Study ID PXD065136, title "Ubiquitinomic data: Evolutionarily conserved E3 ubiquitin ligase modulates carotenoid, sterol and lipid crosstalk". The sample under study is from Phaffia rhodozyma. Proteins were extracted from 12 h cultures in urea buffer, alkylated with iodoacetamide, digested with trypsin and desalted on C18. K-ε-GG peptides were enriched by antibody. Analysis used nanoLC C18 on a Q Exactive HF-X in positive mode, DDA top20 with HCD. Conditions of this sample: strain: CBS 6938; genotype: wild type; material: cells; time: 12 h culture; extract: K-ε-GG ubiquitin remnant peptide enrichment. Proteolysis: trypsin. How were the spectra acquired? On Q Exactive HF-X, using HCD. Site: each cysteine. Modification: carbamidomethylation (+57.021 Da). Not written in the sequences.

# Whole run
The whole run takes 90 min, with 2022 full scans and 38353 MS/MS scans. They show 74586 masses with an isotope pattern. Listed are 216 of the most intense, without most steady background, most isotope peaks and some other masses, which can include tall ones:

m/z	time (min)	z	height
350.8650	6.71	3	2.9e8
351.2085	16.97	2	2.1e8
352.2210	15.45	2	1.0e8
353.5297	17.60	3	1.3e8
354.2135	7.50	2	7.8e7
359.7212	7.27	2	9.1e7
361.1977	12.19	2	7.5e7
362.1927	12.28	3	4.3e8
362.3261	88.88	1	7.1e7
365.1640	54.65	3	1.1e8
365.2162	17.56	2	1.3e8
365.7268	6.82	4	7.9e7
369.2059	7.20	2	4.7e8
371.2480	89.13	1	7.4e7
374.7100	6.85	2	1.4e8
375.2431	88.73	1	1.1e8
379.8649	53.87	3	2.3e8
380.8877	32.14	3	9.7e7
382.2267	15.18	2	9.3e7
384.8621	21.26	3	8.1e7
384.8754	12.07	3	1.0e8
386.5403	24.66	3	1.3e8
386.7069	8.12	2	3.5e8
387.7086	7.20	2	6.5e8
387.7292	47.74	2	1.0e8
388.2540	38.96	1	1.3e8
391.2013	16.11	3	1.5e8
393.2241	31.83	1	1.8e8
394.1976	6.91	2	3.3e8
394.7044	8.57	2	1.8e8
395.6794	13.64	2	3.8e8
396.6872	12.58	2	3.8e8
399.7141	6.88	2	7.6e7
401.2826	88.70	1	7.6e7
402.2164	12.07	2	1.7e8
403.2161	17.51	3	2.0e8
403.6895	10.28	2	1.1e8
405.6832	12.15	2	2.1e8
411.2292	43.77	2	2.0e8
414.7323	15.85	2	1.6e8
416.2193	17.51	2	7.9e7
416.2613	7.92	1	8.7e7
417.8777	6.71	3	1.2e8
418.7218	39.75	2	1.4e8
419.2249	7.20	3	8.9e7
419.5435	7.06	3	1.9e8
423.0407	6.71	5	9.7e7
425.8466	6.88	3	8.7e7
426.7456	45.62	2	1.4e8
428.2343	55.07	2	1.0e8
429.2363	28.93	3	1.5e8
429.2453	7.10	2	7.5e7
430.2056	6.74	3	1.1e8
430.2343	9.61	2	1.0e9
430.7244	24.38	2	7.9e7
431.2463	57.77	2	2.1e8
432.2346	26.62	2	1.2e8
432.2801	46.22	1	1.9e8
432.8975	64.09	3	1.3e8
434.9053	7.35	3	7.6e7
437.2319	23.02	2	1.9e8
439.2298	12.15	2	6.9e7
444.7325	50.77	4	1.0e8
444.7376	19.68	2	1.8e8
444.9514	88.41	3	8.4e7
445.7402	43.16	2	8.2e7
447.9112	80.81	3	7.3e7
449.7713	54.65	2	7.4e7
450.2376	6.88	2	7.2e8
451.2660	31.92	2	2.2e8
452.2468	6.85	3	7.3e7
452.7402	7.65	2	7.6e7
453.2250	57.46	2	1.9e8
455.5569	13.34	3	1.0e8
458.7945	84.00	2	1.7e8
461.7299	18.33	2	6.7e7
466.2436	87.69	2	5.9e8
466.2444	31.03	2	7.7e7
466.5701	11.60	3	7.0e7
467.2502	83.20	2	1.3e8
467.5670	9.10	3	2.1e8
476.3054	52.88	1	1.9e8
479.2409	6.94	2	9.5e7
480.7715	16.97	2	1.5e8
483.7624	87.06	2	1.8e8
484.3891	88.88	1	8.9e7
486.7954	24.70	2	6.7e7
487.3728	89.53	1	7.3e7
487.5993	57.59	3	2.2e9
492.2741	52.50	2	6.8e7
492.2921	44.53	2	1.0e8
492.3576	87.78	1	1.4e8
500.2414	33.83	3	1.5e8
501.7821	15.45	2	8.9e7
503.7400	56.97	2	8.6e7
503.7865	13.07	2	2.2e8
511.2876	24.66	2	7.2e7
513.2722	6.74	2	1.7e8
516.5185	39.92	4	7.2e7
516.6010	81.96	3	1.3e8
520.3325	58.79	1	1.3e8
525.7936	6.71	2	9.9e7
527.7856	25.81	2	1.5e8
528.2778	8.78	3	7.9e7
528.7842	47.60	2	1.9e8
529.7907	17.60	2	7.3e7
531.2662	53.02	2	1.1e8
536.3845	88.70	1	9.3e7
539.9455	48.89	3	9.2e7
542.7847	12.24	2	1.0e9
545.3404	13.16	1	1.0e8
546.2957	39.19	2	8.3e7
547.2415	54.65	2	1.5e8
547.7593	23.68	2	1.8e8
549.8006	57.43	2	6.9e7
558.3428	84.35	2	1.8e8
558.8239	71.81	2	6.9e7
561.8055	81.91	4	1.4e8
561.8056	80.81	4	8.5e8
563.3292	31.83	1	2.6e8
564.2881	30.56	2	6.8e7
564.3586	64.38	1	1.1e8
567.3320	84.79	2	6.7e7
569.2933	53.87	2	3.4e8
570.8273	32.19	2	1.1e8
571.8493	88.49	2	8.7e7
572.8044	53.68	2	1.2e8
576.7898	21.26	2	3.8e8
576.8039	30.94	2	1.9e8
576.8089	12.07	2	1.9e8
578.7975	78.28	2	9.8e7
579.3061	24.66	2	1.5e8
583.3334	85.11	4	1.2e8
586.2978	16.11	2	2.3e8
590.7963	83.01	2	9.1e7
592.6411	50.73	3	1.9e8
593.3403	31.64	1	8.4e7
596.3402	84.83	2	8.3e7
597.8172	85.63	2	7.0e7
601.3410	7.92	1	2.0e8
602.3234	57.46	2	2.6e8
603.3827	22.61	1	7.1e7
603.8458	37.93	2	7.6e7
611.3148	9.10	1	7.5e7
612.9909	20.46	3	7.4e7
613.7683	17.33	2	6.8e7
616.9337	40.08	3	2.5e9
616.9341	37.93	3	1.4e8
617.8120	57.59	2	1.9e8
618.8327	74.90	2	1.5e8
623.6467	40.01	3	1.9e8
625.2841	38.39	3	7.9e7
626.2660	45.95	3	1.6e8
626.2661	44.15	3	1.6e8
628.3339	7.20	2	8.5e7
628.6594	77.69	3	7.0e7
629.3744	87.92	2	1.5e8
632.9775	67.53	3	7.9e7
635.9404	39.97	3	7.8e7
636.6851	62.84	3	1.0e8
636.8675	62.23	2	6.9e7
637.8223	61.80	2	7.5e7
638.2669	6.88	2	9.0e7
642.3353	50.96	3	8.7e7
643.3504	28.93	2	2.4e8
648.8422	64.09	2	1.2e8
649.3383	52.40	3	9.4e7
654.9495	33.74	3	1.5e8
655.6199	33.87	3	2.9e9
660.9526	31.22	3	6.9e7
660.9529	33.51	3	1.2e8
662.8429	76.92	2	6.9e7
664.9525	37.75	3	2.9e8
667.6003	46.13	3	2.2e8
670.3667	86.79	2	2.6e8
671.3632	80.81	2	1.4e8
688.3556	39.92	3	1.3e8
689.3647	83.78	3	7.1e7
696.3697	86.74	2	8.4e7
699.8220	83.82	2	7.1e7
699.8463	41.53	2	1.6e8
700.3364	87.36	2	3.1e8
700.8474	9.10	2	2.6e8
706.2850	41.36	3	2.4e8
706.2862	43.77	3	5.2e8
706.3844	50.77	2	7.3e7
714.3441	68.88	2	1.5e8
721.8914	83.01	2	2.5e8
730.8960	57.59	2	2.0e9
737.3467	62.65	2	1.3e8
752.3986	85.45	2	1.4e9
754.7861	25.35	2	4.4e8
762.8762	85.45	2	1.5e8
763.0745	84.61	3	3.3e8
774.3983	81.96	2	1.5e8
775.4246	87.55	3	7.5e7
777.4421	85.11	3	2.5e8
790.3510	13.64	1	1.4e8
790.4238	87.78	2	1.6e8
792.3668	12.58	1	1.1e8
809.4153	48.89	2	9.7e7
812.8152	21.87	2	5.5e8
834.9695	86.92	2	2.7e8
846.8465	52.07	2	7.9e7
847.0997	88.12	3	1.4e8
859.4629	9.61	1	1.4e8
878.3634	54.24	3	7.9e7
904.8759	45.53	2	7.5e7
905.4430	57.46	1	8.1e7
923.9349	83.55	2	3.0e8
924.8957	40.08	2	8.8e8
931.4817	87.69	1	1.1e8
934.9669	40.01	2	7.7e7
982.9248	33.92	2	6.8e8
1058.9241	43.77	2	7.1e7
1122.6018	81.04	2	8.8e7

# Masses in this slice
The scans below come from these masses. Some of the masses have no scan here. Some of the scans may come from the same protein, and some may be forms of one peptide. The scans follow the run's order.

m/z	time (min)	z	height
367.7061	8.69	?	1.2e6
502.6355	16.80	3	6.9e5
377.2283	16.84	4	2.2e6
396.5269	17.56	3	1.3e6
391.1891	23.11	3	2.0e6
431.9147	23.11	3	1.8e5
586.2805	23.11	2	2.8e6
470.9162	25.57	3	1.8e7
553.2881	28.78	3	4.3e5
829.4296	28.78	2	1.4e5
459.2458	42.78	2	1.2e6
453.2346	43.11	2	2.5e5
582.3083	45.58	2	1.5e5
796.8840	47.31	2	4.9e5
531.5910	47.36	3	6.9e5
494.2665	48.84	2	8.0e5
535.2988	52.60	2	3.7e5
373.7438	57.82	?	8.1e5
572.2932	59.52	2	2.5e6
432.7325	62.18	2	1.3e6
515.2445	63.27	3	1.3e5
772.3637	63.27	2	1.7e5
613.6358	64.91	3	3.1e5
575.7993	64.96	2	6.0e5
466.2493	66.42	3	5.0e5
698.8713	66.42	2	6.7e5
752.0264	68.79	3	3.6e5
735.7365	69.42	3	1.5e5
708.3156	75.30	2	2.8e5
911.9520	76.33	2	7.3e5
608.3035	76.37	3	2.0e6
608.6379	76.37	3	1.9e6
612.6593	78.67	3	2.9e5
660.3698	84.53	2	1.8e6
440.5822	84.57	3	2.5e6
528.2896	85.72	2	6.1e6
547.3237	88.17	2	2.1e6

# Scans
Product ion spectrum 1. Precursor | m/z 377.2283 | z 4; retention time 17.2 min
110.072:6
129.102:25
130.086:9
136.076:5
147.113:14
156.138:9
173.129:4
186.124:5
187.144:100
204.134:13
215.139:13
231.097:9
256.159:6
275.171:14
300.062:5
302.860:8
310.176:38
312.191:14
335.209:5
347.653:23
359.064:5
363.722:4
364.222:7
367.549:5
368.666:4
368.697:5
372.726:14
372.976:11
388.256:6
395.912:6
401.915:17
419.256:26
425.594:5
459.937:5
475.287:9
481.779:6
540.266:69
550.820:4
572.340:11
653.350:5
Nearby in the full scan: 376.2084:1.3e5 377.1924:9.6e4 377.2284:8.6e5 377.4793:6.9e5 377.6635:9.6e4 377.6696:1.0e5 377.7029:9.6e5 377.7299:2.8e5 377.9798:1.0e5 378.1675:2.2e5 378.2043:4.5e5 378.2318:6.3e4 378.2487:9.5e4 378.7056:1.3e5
Peak annotations: 147.11 (y_1); 204.13 (y_2); 275.17 (y_3); 388.26 (y_4); 475.29 (y_5); 572.34 (y_6); 256.16 (b_4++); 419.26 (b_7++); 312.19 (b_8+++); 129.10 (y_1-H2O); 130.09 (y_1-NH3); 186.12 (y_2-H2O); 550.82 (b_10-H2O++); 372.73 (precursor-H2O++++); 372.98 (precursor-NH3++++)
Peptide call: RPTRPTKPPSLAGK
Confidence: 99%

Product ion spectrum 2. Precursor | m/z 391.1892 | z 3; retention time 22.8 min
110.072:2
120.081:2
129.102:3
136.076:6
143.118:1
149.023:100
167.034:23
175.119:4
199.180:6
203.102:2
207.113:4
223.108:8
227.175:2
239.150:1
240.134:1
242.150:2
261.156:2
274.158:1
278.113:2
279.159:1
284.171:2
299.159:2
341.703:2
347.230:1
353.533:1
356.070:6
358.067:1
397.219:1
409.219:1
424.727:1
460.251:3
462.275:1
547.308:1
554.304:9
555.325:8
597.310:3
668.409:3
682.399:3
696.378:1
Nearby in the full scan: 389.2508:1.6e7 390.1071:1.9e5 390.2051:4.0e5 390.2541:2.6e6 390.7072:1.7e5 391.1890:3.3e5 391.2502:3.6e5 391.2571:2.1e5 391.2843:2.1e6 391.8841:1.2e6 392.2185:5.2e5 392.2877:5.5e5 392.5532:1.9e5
Peak annotations: 175.12 (y_1); 460.25 (y_4); 597.31 (y_5); 299.16 (y_5++); 696.38 (y_6); 203.10 (a_2); 110.07 (imm(H))
Peptide call: TENMVHAVDR
Confidence: 90%

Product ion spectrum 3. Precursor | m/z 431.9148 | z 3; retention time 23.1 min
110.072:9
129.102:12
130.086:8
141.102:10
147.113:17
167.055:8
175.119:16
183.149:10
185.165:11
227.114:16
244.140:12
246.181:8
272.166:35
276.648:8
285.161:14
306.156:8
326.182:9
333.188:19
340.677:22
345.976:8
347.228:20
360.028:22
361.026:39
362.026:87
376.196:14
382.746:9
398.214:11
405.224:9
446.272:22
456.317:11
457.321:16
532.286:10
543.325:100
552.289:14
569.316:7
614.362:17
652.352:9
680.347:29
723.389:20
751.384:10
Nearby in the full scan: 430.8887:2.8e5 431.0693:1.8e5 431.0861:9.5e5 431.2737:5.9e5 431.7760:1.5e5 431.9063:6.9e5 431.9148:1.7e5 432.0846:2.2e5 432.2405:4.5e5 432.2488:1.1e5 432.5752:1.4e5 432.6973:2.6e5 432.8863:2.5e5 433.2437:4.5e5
Peak annotations: 175.12 (y_1); 532.29 (y_8-H2O++); 185.17 (a_2); 110.07 (imm(H))
Peptide call: VIEEK[GG]HIGVR
Confidence: 55%
Alternative assignments: anything else (prob. 45%)
Apparently also in the isolation window: SRPGPGQAPLSAR [z=3] - 244.14 (b_2); 333.19 (y_3); 398.21 (b_4); 446.27 (y_4); 543.33 (y_5); 552.29 (b_6); 614.36 (y_6); 680.35 (b_7); 751.38 (b_8)

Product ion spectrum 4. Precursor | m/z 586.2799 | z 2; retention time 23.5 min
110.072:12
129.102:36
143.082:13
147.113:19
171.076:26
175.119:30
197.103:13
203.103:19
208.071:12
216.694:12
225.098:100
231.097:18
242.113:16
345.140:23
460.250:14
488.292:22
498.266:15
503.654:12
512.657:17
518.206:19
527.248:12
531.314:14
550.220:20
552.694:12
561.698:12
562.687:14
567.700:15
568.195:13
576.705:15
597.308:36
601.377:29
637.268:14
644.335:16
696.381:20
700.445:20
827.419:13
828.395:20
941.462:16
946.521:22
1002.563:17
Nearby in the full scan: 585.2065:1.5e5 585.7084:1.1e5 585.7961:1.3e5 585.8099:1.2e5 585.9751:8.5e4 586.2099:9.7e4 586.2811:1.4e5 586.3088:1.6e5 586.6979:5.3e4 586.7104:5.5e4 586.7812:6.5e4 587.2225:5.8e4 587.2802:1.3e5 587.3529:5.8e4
The same neutral mass as scan 2, at another charge. Recurring here: that scan's y_1, y_4, y_5 and y_6.
Peak annotations: 175.12 (y_1); 460.25 (y_4); 597.31 (y_5); 696.38 (y_6); 827.42 (y_7); 941.46 (y_8); 231.10 (b_2); 345.14 (b_3); 527.25 (y_9-NH3++); 203.10 (a_2); 110.07 (imm(H))
Peptide call: TENMVHAVDR
Confidence: 99%

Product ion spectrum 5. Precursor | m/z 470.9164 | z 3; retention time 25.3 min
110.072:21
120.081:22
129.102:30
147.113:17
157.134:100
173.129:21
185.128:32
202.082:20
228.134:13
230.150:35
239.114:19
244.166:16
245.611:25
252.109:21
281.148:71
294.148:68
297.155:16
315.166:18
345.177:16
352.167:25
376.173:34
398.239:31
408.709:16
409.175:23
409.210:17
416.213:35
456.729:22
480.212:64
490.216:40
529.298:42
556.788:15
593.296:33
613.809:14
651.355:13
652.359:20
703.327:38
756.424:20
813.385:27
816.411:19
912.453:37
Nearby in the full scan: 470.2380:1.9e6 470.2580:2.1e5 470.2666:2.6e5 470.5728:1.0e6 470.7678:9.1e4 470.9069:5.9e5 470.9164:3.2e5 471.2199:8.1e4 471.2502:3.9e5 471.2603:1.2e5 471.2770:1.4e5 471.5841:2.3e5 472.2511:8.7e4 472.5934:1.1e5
Peak annotations: none
Peptide call: unknown
Some peaks fit a peptide that may have been co-isolated: THHNVGGLLADM[Oxidation]K [z=3] - 147.11 (y_1); 239.11 (b_2); 294.15 (y_2); 376.17 (b_3); 409.18 (y_3); 480.21 (y_4); 490.22 (b_4); 593.30 (y_5); 703.33 (b_7); 816.41 (b_8)

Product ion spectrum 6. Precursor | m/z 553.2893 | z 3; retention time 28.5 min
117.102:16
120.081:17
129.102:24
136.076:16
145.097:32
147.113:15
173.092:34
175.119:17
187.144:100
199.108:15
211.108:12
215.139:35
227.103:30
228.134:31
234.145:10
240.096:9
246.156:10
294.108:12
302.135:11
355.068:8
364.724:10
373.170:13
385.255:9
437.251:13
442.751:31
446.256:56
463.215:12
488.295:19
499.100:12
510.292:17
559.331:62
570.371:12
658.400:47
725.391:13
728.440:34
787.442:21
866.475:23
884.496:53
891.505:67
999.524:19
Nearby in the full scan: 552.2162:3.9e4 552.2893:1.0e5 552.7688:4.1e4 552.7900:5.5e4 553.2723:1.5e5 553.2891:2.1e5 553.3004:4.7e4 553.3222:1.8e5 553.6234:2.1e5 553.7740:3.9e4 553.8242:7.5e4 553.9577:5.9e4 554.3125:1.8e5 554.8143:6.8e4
Peak annotations: 175.12 (y_1); 246.16 (y_2); 488.30 (y_3); 559.33 (y_4); 658.40 (y_5); 787.44 (y_6); 884.50 (y_7); 442.75 (y_7++); 999.52 (y_8); 228.13 (b_2); 211.11 (b_2-NH3); 373.17 (TGVD internal)
Peptide call: VQSSTGVDPEVAK[GG]AR
Confidence: 99%

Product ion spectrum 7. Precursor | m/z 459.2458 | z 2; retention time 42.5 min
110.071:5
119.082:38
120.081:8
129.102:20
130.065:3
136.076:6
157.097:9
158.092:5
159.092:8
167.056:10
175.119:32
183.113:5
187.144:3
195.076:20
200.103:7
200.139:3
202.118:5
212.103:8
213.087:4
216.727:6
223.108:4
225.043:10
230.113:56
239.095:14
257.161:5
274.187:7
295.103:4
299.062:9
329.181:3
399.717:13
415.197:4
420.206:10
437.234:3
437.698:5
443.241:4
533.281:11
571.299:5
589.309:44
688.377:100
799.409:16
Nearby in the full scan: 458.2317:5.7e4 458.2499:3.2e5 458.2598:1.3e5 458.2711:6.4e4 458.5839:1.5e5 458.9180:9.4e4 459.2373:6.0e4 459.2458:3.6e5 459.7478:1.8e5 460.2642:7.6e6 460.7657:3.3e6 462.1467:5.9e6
Peak annotations: 175.12 (y_1); 274.19 (y_2); 589.31 (y_4); 688.38 (y_5); 230.11 (b_2); 329.18 (b_3); 158.09 (y_1-NH3); 257.16 (y_2-NH3); 443.24 (y_3-NH3); 571.30 (y_4-H2O); 799.41 (y_6-NH3); 399.72 (y_6-H2O++); 212.10 (b_2-H2O); 213.09 (b_2-NH3); 202.12 (a_2); 415.20 (VEW internal); 159.09 (imm(W))
Peptide call: TQVEWVR
Confidence: 60%
Alternative assignments: anything else (prob. 40%)

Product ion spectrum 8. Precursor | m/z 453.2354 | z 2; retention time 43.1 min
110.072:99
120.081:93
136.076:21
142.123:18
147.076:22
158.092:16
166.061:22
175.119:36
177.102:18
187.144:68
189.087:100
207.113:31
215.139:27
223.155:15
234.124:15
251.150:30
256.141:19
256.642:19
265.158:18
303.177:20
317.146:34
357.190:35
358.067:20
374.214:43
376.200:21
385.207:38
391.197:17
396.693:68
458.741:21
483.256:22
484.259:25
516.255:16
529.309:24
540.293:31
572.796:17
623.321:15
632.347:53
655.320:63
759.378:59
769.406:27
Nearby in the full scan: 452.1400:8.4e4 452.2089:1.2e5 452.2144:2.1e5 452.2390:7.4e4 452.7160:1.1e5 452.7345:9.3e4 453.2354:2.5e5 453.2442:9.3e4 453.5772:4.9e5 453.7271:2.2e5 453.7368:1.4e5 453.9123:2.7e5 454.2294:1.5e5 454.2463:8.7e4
Peak annotations: 175.12 (y_1); 540.29 (y_4); 655.32 (y_5); 396.69 (y_6++); 251.15 (b_2); 158.09 (y_1-NH3); 223.16 (a_2); 110.07 (imm(H)); 120.08 (imm(F))
Peptide call: LHDAFFR
Confidence: 95%

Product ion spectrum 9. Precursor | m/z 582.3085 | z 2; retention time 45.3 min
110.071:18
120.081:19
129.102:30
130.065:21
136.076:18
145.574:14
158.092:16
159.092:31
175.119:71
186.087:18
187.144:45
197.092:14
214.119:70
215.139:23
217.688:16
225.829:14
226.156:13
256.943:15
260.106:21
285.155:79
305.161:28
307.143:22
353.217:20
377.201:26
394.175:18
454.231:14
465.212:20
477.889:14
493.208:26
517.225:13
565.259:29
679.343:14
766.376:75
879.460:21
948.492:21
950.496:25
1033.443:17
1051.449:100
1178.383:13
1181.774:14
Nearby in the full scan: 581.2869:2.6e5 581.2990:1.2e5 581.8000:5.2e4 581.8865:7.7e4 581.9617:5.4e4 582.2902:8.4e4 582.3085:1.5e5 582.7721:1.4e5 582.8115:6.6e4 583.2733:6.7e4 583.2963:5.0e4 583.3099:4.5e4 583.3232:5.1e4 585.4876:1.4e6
Peak annotations: 394.18 (y_3); 465.21 (y_4); 679.34 (y_6); 766.38 (y_7); 879.46 (y_8); 950.50 (y_9); 214.12 (b_2); 285.16 (b_3); 129.10 (y_1-H2O); 197.09 (b_2-NH3)
Peptide call: VNAISLTACSK
Confidence: 99%

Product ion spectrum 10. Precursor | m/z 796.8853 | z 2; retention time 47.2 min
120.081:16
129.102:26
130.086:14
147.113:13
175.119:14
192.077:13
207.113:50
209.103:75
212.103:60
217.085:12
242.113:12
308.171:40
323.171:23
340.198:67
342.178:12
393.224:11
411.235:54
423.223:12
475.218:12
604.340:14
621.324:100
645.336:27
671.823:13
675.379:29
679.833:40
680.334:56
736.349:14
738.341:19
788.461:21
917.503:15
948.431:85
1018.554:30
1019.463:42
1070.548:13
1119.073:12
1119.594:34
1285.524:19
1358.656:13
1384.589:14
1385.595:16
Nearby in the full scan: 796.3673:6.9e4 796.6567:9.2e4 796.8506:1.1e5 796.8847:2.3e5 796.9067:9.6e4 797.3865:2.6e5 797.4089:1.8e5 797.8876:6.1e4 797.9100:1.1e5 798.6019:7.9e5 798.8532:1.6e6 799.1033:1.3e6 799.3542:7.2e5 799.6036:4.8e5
Peak annotations: 147.11 (y_1); 423.22 (y_3); 621.32 (y_5); 736.35 (y_6); 948.43 (y_8); 1019.46 (y_9); 1358.66 (y_12); 679.83 (y_12++); 645.34 (b_6); 129.10 (y_1-H2O); 130.09 (y_1-NH3); 207.11 (a_2); 340.20 (PNK internal); 411.24 (PNKA internal); 475.22 (PTFE internal); 120.08 (imm(F)); 680.33 (y_12++ isotope)
Peptide call: SFPNKAPDDPTFEK
Confidence: 99%

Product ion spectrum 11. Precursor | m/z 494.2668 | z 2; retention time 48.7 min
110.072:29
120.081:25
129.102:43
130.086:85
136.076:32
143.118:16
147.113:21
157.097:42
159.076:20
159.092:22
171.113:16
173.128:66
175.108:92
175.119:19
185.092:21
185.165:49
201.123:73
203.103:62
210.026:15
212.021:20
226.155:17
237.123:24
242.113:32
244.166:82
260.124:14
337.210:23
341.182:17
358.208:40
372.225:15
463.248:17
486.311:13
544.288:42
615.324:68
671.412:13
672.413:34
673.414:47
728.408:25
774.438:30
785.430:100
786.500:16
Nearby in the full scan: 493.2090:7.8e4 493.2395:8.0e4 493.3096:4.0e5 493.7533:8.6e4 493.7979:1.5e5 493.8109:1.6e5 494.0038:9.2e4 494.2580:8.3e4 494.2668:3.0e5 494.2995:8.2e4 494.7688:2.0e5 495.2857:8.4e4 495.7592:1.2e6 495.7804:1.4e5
Peak annotations: 147.11 (y_1); 244.17 (y_2); 358.21 (y_3); 544.29 (y_4); 615.32 (y_5); 728.41 (y_6); 785.43 (y_7); 203.10 (b_2); 260.12 (b_3); 129.10 (y_1-H2O); 130.09 (y_1-NH3); 226.16 (y_2-H2O); 341.18 (y_3-NH3); 185.09 (b_2-H2O); 242.11 (b_3-H2O); 175.11 (a_2); 143.12 (GL-CO internal); 159.08 (TG internal); 171.11 (GL internal); 159.09 (imm(W))
Peptide call: TTGLAWNPK
Confidence: 99%

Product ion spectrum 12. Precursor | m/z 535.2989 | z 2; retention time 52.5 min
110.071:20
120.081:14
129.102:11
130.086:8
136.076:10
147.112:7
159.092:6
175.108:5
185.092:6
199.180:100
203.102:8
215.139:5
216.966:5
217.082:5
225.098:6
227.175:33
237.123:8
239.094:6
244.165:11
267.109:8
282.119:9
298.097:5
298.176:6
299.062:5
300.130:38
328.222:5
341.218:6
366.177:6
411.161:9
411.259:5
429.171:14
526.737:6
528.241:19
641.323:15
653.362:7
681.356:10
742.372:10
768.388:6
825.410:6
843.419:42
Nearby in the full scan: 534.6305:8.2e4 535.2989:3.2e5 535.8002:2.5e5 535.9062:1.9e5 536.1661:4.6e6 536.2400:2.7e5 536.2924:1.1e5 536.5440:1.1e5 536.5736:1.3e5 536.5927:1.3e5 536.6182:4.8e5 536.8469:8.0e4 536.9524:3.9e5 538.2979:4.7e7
Peak annotations: 300.13 (y_3); 429.17 (y_4); 528.24 (y_5); 641.32 (y_6); 742.37 (y_7); 843.42 (y_8); 227.18 (b_2); 328.22 (b_3); 282.12 (y_3-H2O); 411.16 (y_4-H2O); 825.41 (y_8-H2O); 411.26 (b_4-H2O); 199.18 (a_2); 175.11 (TT-CO internal); 185.09 (TT-H2O internal); 203.10 (TT internal); 215.14 (IT internal); 225.10 (HS internal); 267.11 (EH internal); 366.18 (VEH internal); 110.07 (imm(H))
Peptide call: LITTIVEHSG
Confidence: 99%

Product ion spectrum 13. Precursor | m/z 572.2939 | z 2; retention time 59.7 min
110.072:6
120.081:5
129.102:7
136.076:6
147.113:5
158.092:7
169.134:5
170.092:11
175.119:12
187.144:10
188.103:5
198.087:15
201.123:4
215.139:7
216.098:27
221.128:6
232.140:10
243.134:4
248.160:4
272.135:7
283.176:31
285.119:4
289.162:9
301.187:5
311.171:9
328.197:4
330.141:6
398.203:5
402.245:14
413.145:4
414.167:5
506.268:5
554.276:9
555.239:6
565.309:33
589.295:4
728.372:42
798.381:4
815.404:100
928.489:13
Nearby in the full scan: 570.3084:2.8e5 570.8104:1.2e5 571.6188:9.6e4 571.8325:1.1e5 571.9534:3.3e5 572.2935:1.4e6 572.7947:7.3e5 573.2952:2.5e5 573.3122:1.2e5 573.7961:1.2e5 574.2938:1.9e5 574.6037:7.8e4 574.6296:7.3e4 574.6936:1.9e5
Peak annotations: 175.12 (y_1); 289.16 (y_2); 402.25 (y_3); 565.31 (y_4); 728.37 (y_5); 815.40 (y_6); 928.49 (y_7); 216.10 (b_3); 158.09 (y_1-NH3); 272.14 (y_2-NH3); 798.38 (y_6-NH3); 506.27 (y_8-H2O++); 198.09 (b_3-H2O); 311.17 (b_4-H2O); 398.20 (b_5-H2O); 188.10 (a_3); 187.14 (TL-CO internal); 201.12 (LS internal); 215.14 (TL internal); 414.17 (SYY internal); 136.08 (imm(Y))
Peptide call: GGTLSYYINR
Confidence: 99%

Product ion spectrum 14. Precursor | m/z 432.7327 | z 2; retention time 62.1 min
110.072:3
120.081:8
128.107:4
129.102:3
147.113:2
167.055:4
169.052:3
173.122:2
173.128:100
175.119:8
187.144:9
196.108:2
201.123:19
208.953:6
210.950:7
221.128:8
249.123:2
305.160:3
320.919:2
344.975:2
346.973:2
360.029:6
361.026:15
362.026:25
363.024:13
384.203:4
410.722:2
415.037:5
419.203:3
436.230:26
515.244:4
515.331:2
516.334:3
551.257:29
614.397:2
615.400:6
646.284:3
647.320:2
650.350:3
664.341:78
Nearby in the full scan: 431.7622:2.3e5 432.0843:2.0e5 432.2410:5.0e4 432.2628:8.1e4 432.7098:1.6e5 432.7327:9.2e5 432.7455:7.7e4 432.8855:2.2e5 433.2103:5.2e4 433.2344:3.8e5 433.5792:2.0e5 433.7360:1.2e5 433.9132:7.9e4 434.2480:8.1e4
Peak annotations: 175.12 (y_1); 436.23 (y_3); 551.26 (y_4); 664.34 (y_5); 201.12 (b_2); 305.16 (y_2-NH3); 419.20 (y_3-NH3); 647.32 (y_5-NH3); 173.13 (a_2); 120.08 (imm(F))
Peptide call: SIIDNFR
Confidence: 75%
Alternative assignments: anything else (prob. 25%)

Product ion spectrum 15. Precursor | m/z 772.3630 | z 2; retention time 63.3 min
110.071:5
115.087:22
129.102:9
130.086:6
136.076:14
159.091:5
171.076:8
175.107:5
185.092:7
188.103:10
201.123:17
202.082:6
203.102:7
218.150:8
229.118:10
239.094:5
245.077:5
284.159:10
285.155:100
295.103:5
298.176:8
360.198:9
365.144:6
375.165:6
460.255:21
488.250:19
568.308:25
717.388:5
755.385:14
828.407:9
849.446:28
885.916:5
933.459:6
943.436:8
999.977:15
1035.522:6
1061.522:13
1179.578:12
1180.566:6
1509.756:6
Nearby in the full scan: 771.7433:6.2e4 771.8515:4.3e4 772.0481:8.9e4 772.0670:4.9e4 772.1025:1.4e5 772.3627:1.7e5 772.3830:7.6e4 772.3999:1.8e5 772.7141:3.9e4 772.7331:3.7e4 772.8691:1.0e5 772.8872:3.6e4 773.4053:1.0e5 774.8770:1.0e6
Peak annotations: 849.45 (y_8); 1035.52 (y_9); 1179.58 (y_11); 202.08 (b_2); 365.14 (b_3); 129.10 (y_1-H2O); 130.09 (y_1-NH3); 136.08 (imm(Y)); 159.09 (imm(W))
Peptide call: NSYGSWPSFGEGKK
Confidence: 90%

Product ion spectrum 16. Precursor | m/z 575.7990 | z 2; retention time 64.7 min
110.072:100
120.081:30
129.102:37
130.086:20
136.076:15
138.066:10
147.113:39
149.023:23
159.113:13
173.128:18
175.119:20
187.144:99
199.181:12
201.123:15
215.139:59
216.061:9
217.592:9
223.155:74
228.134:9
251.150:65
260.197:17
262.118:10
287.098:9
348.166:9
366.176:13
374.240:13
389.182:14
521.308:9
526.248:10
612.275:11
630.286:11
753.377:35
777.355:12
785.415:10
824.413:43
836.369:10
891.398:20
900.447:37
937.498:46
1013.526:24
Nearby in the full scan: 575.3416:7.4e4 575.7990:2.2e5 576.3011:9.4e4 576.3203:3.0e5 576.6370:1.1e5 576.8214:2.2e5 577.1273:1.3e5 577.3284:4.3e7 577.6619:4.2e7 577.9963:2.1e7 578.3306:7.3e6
Peak annotations: 147.11 (y_1); 260.20 (y_2); 374.24 (y_3); 521.31 (y_4); 785.42 (y_6); 900.45 (y_7); 1013.53 (y_8); 251.15 (b_2); 366.18 (b_3); 630.29 (b_5); 777.36 (b_6); 389.18 (b_6++); 891.40 (b_7); 129.10 (y_1-H2O); 130.09 (y_1-NH3); 348.17 (b_3-H2O); 612.28 (b_5-H2O); 223.16 (a_2); 228.13 (NL internal); 262.12 (FN internal); 110.07 (imm(H)); 120.08 (imm(F)); 136.08 (imm(Y))
Peptide call: HLDYTFNLK
Confidence: 99%

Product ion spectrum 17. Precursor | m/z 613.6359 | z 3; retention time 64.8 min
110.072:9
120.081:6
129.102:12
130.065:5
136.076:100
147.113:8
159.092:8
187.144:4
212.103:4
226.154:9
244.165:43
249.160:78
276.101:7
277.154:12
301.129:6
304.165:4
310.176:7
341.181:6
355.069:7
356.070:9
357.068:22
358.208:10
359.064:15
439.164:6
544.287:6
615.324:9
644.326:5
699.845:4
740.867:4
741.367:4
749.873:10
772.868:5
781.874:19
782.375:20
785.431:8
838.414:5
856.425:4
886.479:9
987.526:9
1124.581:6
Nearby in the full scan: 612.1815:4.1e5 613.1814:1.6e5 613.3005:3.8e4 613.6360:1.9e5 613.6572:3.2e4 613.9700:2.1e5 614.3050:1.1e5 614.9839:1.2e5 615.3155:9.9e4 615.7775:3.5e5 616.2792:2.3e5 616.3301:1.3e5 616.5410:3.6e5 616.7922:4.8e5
Compared with scan 11, this peptide measures about 851.37 Da heavier. Shared peaks include that scan's y_1, y_2, y_3, y_4, y_5 and y_7.
Peak annotations: 147.11 (y_1); 244.17 (y_2); 358.21 (y_3); 544.29 (y_4); 615.32 (y_5); 785.43 (y_7); 886.48 (y_8); 987.53 (y_9); 1124.58 (y_10); 644.33 (y_11++); 781.87 (y_13++); 838.41 (y_14++); 277.15 (b_2); 129.10 (y_1-H2O); 226.15 (y_2-H2O); 341.18 (y_3-NH3); 699.85 (y_12-NH3++); 749.87 (y_13-CH4SO++); 772.87 (y_13-H2O++); 249.16 (a_2); 212.10 (NP internal); 276.10 (M[Oxidation]Q internal); 301.13 (YH internal); 439.16 (M[Oxidation]QY internal); 110.07 (imm(H)); 136.08 (imm(Y)); 159.09 (imm(W)); 782.38 (y_13++ isotope)
Peptide call: YIM[Oxidation]QYHTTGLAWNPK
Confidence: 99%

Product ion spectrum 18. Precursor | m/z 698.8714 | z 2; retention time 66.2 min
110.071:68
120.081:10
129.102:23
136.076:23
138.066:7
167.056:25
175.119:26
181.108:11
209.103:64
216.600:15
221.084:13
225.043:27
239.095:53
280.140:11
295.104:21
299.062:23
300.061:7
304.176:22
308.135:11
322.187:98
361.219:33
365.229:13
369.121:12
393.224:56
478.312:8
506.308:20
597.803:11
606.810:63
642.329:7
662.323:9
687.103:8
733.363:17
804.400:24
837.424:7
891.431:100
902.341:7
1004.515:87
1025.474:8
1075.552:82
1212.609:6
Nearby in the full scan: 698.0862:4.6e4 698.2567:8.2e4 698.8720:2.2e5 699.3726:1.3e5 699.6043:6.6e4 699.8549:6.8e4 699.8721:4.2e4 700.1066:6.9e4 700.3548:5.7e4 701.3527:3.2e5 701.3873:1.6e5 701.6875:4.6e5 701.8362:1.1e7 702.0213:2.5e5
Peak annotations: 175.12 (y_1); 361.22 (y_3); 662.32 (y_5); 733.36 (y_6); 804.40 (y_7); 891.43 (y_8); 1004.52 (y_9); 1075.55 (y_10); 1212.61 (y_11); 606.81 (y_11++); 642.33 (y_12++); 322.19 (b_3); 393.22 (b_4); 506.31 (b_5); 597.80 (y_11-H2O++); 304.18 (b_3-H2O); 365.23 (a_4); 478.31 (a_5); 181.11 (AH-CO internal); 209.10 (AH internal); 280.14 (AHA internal); 110.07 (imm(H))
Peptide call: LAHAISAAWDSVR
Confidence: 99%

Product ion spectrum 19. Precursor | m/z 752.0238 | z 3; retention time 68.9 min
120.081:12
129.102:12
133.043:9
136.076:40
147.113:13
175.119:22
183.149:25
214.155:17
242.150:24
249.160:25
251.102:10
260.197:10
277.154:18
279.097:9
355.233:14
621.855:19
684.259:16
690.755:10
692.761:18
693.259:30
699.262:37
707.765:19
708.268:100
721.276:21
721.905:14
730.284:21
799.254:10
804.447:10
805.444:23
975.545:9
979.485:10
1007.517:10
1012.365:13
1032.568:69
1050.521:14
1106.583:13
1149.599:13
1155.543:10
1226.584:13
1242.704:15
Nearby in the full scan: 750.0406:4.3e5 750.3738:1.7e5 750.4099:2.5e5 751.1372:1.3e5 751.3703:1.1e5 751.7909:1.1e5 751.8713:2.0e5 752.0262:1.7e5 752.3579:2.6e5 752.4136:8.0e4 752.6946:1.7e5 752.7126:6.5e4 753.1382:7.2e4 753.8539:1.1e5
Peak annotations: 147.11 (y_1); 260.20 (y_2); 805.44 (y_6); 975.55 (y_8); 1032.57 (y_9); 1242.70 (y_11); 621.86 (y_11++); 279.10 (b_2); 799.25 (b_7); 1012.37 (b_9); 129.10 (y_1-H2O); 979.49 (y_18-H2O++); 251.10 (a_2); 133.04 (imm(C(cam))); 136.08 (imm(Y))
Peptide call: YDCSSADVNPIGGISK[GG]TDLK
Confidence: 90%

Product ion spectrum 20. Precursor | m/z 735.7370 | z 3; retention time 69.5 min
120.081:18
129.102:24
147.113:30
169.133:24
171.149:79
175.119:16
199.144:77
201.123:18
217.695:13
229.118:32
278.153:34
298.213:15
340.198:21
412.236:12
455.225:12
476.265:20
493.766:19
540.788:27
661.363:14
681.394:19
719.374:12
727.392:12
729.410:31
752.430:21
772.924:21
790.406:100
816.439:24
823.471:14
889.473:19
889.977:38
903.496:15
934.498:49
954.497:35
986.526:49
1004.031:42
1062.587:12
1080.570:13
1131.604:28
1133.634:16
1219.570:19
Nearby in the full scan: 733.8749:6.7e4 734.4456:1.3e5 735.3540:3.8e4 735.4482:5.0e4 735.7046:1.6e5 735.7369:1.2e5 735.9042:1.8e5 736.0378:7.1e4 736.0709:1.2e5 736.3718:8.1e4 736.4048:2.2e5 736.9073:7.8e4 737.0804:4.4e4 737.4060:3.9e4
Peak annotations: 175.12 (y_1); 934.50 (y_8); 1062.59 (y_9); 1133.63 (y_10); 729.41 (y_13++); 772.92 (y_14++); 816.44 (y_15++); 889.98 (y_16++); 954.50 (y_17++); 1004.03 (y_18++); 199.14 (b_2); 298.21 (b_3); 661.36 (b_6); 171.15 (a_2); 201.12 (VE-CO internal); 229.12 (VE internal); 120.08 (imm(F))
Peptide call: VVVEFSSPNIAKPFHAGHLR
Confidence: 99%
Apparently also in the isolation window: VFYHLQTSDQPVGTNELTR [z=3] - 790.41 (y_7); 889.47 (y_8); 986.53 (y_9); 1219.57 (b_10)

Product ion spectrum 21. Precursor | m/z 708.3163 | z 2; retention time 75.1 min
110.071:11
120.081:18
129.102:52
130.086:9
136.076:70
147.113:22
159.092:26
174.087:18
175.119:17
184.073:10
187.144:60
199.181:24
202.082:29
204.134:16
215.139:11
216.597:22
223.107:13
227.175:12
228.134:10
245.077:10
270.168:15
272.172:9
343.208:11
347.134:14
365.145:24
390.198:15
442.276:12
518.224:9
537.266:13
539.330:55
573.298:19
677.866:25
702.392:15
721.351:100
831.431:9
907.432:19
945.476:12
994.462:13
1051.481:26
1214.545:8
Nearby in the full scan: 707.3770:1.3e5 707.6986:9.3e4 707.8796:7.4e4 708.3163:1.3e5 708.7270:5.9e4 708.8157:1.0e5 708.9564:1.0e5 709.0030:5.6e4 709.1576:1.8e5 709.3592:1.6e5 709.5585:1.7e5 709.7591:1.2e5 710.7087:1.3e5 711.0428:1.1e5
Against scan 15, the neutral mass is about 128.09 Da lighter. Shared peaks include scan 15's b_2 and b_3. Moved by the same mass: that scan's y_8 to 721.35 (y_7 here), y_9 to 907.43 (y_8 here), y_11 to 1051.48 (y_10 here).
Peak annotations: 147.11 (y_1); 204.13 (y_2); 390.20 (y_4); 537.27 (y_5); 721.35 (y_7); 907.43 (y_8); 994.46 (y_9); 1051.48 (y_10); 1214.55 (y_11); 202.08 (b_2); 365.15 (b_3); 129.10 (y_1-H2O); 130.09 (y_1-NH3); 184.07 (b_2-H2O); 347.13 (b_3-H2O); 174.09 (a_2); 518.22 (PSFGE internal); 120.08 (imm(F)); 136.08 (imm(Y)); 159.09 (imm(W))
Peptide call: NSYGSWPSFGEGK
Confidence: 99%

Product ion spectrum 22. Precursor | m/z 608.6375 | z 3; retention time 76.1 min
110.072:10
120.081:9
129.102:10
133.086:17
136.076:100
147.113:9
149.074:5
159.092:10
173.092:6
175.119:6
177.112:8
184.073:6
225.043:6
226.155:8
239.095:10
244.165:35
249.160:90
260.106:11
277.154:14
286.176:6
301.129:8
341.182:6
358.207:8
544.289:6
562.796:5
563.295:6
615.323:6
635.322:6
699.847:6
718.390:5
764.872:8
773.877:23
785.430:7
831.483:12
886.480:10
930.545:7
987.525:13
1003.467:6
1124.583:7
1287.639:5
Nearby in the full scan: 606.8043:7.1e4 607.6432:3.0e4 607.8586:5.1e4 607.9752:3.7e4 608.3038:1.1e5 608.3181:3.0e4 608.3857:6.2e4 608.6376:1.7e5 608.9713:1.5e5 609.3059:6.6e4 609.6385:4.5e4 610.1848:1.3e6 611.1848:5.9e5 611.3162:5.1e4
Peak annotations: 147.11 (y_1); 244.17 (y_2); 358.21 (y_3); 544.29 (y_4); 615.32 (y_5); 785.43 (y_7); 886.48 (y_8); 987.53 (y_9); 1124.58 (y_10); 562.80 (y_10++); 1287.64 (y_11); 773.88 (y_13++); 277.15 (b_2); 129.10 (y_1-H2O); 226.16 (y_2-H2O); 341.18 (y_3-NH3); 635.32 (y_11-H2O++); 699.85 (y_12-NH3++); 764.87 (y_13-H2O++); 249.16 (a_2); 260.11 (MQ internal); 301.13 (YH internal); 110.07 (imm(H)); 136.08 (imm(Y)); 159.09 (imm(W)); 563.30 (y_10++ isotope)
Peptide call: YIMQYHTTGLAWNPK with an M+1 precursor
Confidence: 99%

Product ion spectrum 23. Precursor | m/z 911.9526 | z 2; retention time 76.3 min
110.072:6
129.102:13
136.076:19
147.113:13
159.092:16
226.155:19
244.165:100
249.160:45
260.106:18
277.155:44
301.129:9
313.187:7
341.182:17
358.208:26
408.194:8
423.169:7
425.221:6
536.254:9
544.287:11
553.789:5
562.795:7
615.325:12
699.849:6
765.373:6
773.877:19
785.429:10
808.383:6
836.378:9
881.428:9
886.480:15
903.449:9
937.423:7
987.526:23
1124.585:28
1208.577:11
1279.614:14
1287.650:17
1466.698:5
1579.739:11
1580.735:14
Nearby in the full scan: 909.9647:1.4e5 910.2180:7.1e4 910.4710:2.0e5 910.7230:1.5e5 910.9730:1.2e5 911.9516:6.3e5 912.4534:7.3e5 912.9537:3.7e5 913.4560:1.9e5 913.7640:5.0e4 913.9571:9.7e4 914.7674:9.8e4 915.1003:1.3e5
Compared with scan 17, this peptide measures about 16.00 Da lighter. The peaks in common include that scan's y_2, y_3, y_4, y_5, y_7, y_8, y_9 and y_10. Moved by the same mass, divided by the ion's charge: that scan's y_13++ to 773.88.
Peak annotations: 147.11 (y_1); 244.17 (y_2); 358.21 (y_3); 544.29 (y_4); 615.33 (y_5); 785.43 (y_7); 886.48 (y_8); 987.53 (y_9); 1124.59 (y_10); 562.80 (y_10++); 1287.65 (y_11); 773.88 (y_13++); 277.16 (b_2); 408.19 (b_3); 536.25 (b_4); 836.38 (b_6); 937.42 (b_7); 1208.58 (b_10); 1279.61 (b_11); 1579.74 (b_13); 129.10 (y_1-H2O); 226.16 (y_2-H2O); 341.18 (y_3-NH3); 553.79 (y_10-H2O++); 699.85 (y_12-NH3++); 249.16 (a_2); 808.38 (a_6); 260.11 (MQ internal); 301.13 (YH internal); 423.17 (MQY internal); 110.07 (imm(H)); 136.08 (imm(Y)); 159.09 (imm(W)); 1580.74 (b_13 isotope)
Peptide call: YIMQYHTTGLAWNPK
Confidence: 99%

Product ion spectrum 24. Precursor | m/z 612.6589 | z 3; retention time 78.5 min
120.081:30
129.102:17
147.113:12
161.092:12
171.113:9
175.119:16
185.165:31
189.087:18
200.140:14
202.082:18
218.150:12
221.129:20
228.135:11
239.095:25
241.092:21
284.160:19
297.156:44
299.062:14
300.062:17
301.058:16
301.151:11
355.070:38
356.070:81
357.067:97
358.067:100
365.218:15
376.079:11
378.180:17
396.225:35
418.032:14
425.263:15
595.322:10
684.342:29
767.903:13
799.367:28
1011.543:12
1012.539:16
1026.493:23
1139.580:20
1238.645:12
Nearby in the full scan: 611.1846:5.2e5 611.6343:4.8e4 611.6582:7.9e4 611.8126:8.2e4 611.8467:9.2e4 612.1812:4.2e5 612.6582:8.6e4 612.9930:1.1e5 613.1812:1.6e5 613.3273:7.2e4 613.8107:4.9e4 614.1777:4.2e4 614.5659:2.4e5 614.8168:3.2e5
Peak annotations: 175.12 (y_1); 425.26 (y_3); 684.34 (y_6); 799.37 (y_7); 1026.49 (y_9); 1139.58 (y_10); 1238.65 (y_11); 767.90 (y_14++); 189.09 (b_2); 284.16 (b_3-H2O); 161.09 (a_2); 297.16 (PAQ internal); 396.23 (PAQV internal)
Peptide call: TSIPAQVINLDGSDLHR
Confidence: 99%

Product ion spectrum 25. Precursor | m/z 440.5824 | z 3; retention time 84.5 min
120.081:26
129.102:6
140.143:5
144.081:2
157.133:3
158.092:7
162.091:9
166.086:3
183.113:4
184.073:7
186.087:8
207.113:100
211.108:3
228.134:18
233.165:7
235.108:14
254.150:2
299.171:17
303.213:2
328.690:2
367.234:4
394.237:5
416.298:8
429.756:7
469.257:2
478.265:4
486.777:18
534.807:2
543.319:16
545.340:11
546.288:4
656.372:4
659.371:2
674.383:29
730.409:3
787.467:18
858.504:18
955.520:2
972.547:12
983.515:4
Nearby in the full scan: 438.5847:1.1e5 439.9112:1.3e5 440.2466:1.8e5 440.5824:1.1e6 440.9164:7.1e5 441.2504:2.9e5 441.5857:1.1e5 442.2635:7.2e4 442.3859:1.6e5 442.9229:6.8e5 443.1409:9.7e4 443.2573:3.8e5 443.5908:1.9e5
Peak annotations: 303.21 (y_2); 416.30 (y_3); 545.34 (y_4); 674.38 (y_5); 787.47 (y_6); 394.24 (y_6++); 858.50 (y_7); 429.76 (y_7++); 972.55 (y_8); 486.78 (y_8++); 543.32 (y_9++); 235.11 (b_2); 129.10 (y_1-H2O); 656.37 (y_5-H2O); 328.69 (y_5-H2O++); 955.52 (y_8-NH3); 478.27 (y_8-NH3++); 534.81 (y_9-NH3++); 207.11 (a_2); 158.09 (NA-CO internal); 186.09 (NA internal); 228.13 (IN internal); 299.17 (INA internal); 120.08 (imm(F))
Peptide call: SFINALEELRK
Confidence: 99%

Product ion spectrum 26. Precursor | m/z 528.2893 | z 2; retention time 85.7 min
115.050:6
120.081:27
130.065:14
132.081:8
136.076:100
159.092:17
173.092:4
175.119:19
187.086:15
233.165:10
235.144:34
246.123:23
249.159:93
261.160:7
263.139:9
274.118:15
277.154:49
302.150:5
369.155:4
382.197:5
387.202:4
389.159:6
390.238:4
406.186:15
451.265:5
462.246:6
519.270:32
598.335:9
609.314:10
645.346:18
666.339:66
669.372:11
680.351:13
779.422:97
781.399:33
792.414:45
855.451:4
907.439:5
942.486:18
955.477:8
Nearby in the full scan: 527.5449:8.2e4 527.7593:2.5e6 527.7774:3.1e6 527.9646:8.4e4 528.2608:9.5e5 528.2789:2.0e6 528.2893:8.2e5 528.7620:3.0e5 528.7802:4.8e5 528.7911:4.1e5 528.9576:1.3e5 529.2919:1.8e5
Peak annotations: 175.12 (y_1); 406.19 (y_3); 519.27 (y_4); 666.34 (y_5); 779.42 (y_6); 942.49 (y_7); 277.15 (b_2); 390.24 (b_3); 389.16 (y_3-NH3); 792.41 (b_6-H2O); 249.16 (a_2); 233.17 (LF-CO internal); 261.16 (LF internal); 120.08 (imm(F)); 136.08 (imm(Y))
Peptide call: LYLFLCAR
Confidence: 99%
Apparently also in the isolation window: SWTAFWTR [z=2] - 274.12 (b_2); 462.25 (y_3); 609.31 (y_4); 680.35 (y_5); 781.40 (y_6)

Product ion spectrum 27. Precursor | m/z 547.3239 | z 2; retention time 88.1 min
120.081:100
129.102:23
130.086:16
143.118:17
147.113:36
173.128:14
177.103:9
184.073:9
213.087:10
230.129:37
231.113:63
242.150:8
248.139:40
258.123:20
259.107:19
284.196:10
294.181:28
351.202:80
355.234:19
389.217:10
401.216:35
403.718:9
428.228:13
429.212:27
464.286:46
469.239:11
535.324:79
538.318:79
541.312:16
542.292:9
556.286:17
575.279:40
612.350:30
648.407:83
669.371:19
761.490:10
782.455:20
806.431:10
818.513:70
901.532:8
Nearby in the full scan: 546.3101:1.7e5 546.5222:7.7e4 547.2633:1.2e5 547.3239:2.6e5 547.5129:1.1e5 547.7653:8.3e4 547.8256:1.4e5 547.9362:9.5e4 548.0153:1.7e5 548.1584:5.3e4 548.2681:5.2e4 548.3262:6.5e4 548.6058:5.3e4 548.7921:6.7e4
Peak annotations: 147.11 (y_1); 294.18 (y_2); 351.20 (y_3); 464.29 (y_4); 535.32 (y_5); 648.41 (y_6); 761.49 (y_7); 818.51 (y_8); 129.10 (y_1-H2O); 130.09 (y_1-NH3); 258.12 (b_2-H2O); 259.11 (b_2-NH3); 428.23 (b_4-H2O); 429.21 (b_4-NH3); 541.31 (b_5-H2O); 542.29 (b_5-NH3); 612.35 (b_6-H2O); 782.46 (b_8-H2O); 248.14 (a_2); 538.32 (precursor-H2O++); 242.15 (AIG internal); 284.20 (GLL internal); 355.23 (GLLA internal); 389.22 (AIGF internal); 120.08 (imm(F))
Peptide call: QFGLLAIGFK
Confidence: 99%

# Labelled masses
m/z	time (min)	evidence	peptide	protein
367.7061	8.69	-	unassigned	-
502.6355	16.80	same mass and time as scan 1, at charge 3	RPTRPTKPPSLAGK	Adenylyl cyclase-associated protein (A0A0F7ST07)
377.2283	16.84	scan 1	RPTRPTKPPSLAGK	Adenylyl cyclase-associated protein (A0A0F7ST07)
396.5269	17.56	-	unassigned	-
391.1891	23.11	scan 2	TENMVHAVDR	arginine--tRNA ligase (A0A0F7SHG0)
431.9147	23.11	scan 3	VIEEK[GG]HIGVR (uncertain)	Splicing factor 3b, subunit 2 (A0A0F7SKF6), if the peptide is right
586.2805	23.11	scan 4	TENMVHAVDR	arginine--tRNA ligase (A0A0F7SHG0)
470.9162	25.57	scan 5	unassigned	-
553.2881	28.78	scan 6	VQSSTGVDPEVAK[GG]AR	arginine--tRNA ligase (A0A0F7SHG0)
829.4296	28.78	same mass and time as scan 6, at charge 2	VQSSTGVDPEVAK[GG]AR	arginine--tRNA ligase (A0A0F7SHG0)
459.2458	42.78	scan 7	TQVEWVR (uncertain)	Adenylyl cyclase-associated protein (A0A0F7ST07), if the peptide is right
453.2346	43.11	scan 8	LHDAFFR	Splicing factor 3b, subunit 2 (A0A0F7SKF6)
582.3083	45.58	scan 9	VNAISLTACSK	Adenylyl cyclase-associated protein (A0A0F7ST07)
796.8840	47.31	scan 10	SFPNKAPDDPTFEK	arginine--tRNA ligase (A0A0F7SHG0)
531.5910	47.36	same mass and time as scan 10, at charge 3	SFPNKAPDDPTFEK	arginine--tRNA ligase (A0A0F7SHG0)
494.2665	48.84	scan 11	TTGLAWNPK	Adenylyl cyclase-associated protein (A0A0F7ST07)
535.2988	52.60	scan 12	LITTIVEHSG	Adenylyl cyclase-associated protein (A0A0F7ST07)
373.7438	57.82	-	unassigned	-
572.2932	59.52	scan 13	GGTLSYYINR	arginine--tRNA ligase (A0A0F7SHG0)
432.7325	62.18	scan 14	SIIDNFR (uncertain)	arginine--tRNA ligase (A0A0F7SHG0), if the peptide is right
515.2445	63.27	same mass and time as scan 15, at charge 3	NSYGSWPSFGEGKK	arginine--tRNA ligase (A0A0F7SHG0)
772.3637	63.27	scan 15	NSYGSWPSFGEGKK	arginine--tRNA ligase (A0A0F7SHG0)
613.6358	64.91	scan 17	YIM[Oxidation]QYHTTGLAWNPK	Adenylyl cyclase-associated protein (A0A0F7ST07)
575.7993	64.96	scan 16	HLDYTFNLK	arginine--tRNA ligase (A0A0F7SHG0)
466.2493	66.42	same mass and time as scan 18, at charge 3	LAHAISAAWDSVR	arginine--tRNA ligase (A0A0F7SHG0)
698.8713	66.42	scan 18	LAHAISAAWDSVR	arginine--tRNA ligase (A0A0F7SHG0)
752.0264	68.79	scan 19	YDCSSADVNPIGGISK[GG]TDLK	Glutamine-dependent NAD(+) synthetase (A0A0F7SLU4)
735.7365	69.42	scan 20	VVVEFSSPNIAKPFHAGHLR	arginine--tRNA ligase (A0A0F7SHG0)
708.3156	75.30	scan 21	NSYGSWPSFGEGK	arginine--tRNA ligase (A0A0F7SHG0)
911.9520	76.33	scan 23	YIMQYHTTGLAWNPK	Adenylyl cyclase-associated protein (A0A0F7ST07)
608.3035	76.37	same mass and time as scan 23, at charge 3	YIMQYHTTGLAWNPK	Adenylyl cyclase-associated protein (A0A0F7ST07)
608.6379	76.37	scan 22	YIMQYHTTGLAWNPK with an M+1 precursor	Adenylyl cyclase-associated protein (A0A0F7ST07)
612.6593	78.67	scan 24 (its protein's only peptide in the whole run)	TSIPAQVINLDGSDLHR	S-M checkpoint control protein CID1 and related nucleotidyltransferases (A0A0F7SHY5) (rests on one peptide)
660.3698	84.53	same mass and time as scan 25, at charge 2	SFINALEELRK	Adenylyl cyclase-associated protein (A0A0F7ST07)
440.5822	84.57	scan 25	SFINALEELRK	Adenylyl cyclase-associated protein (A0A0F7ST07)
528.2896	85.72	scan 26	LYLFLCAR	arginine--tRNA ligase (A0A0F7SHG0)
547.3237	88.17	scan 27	QFGLLAIGFK	arginine--tRNA ligase (A0A0F7SHG0)

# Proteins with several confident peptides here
- Scans 1, 9, 11, 12, 17, 22, 23 and 25: 6 peptides of Adenylyl cyclase-associated protein (A0A0F7ST07, Phaffia rhodozyma). These scans cover residues 221-246, 330-343, 393-403 and 498-507 of its 507 residues. Scan 7 may belong here too.
- Scans 2, 4, 6, 10, 13, 15, 16, 18, 20, 21, 26 and 27: 11 peptides of arginine--tRNA ligase (A0A0F7SHG0, Phaffia rhodozyma). These scans cover residues 107-116, 129-176, 207-216, 309-318, 478-486 and 568-603 of its 621 residues. Scan 14 may belong here too.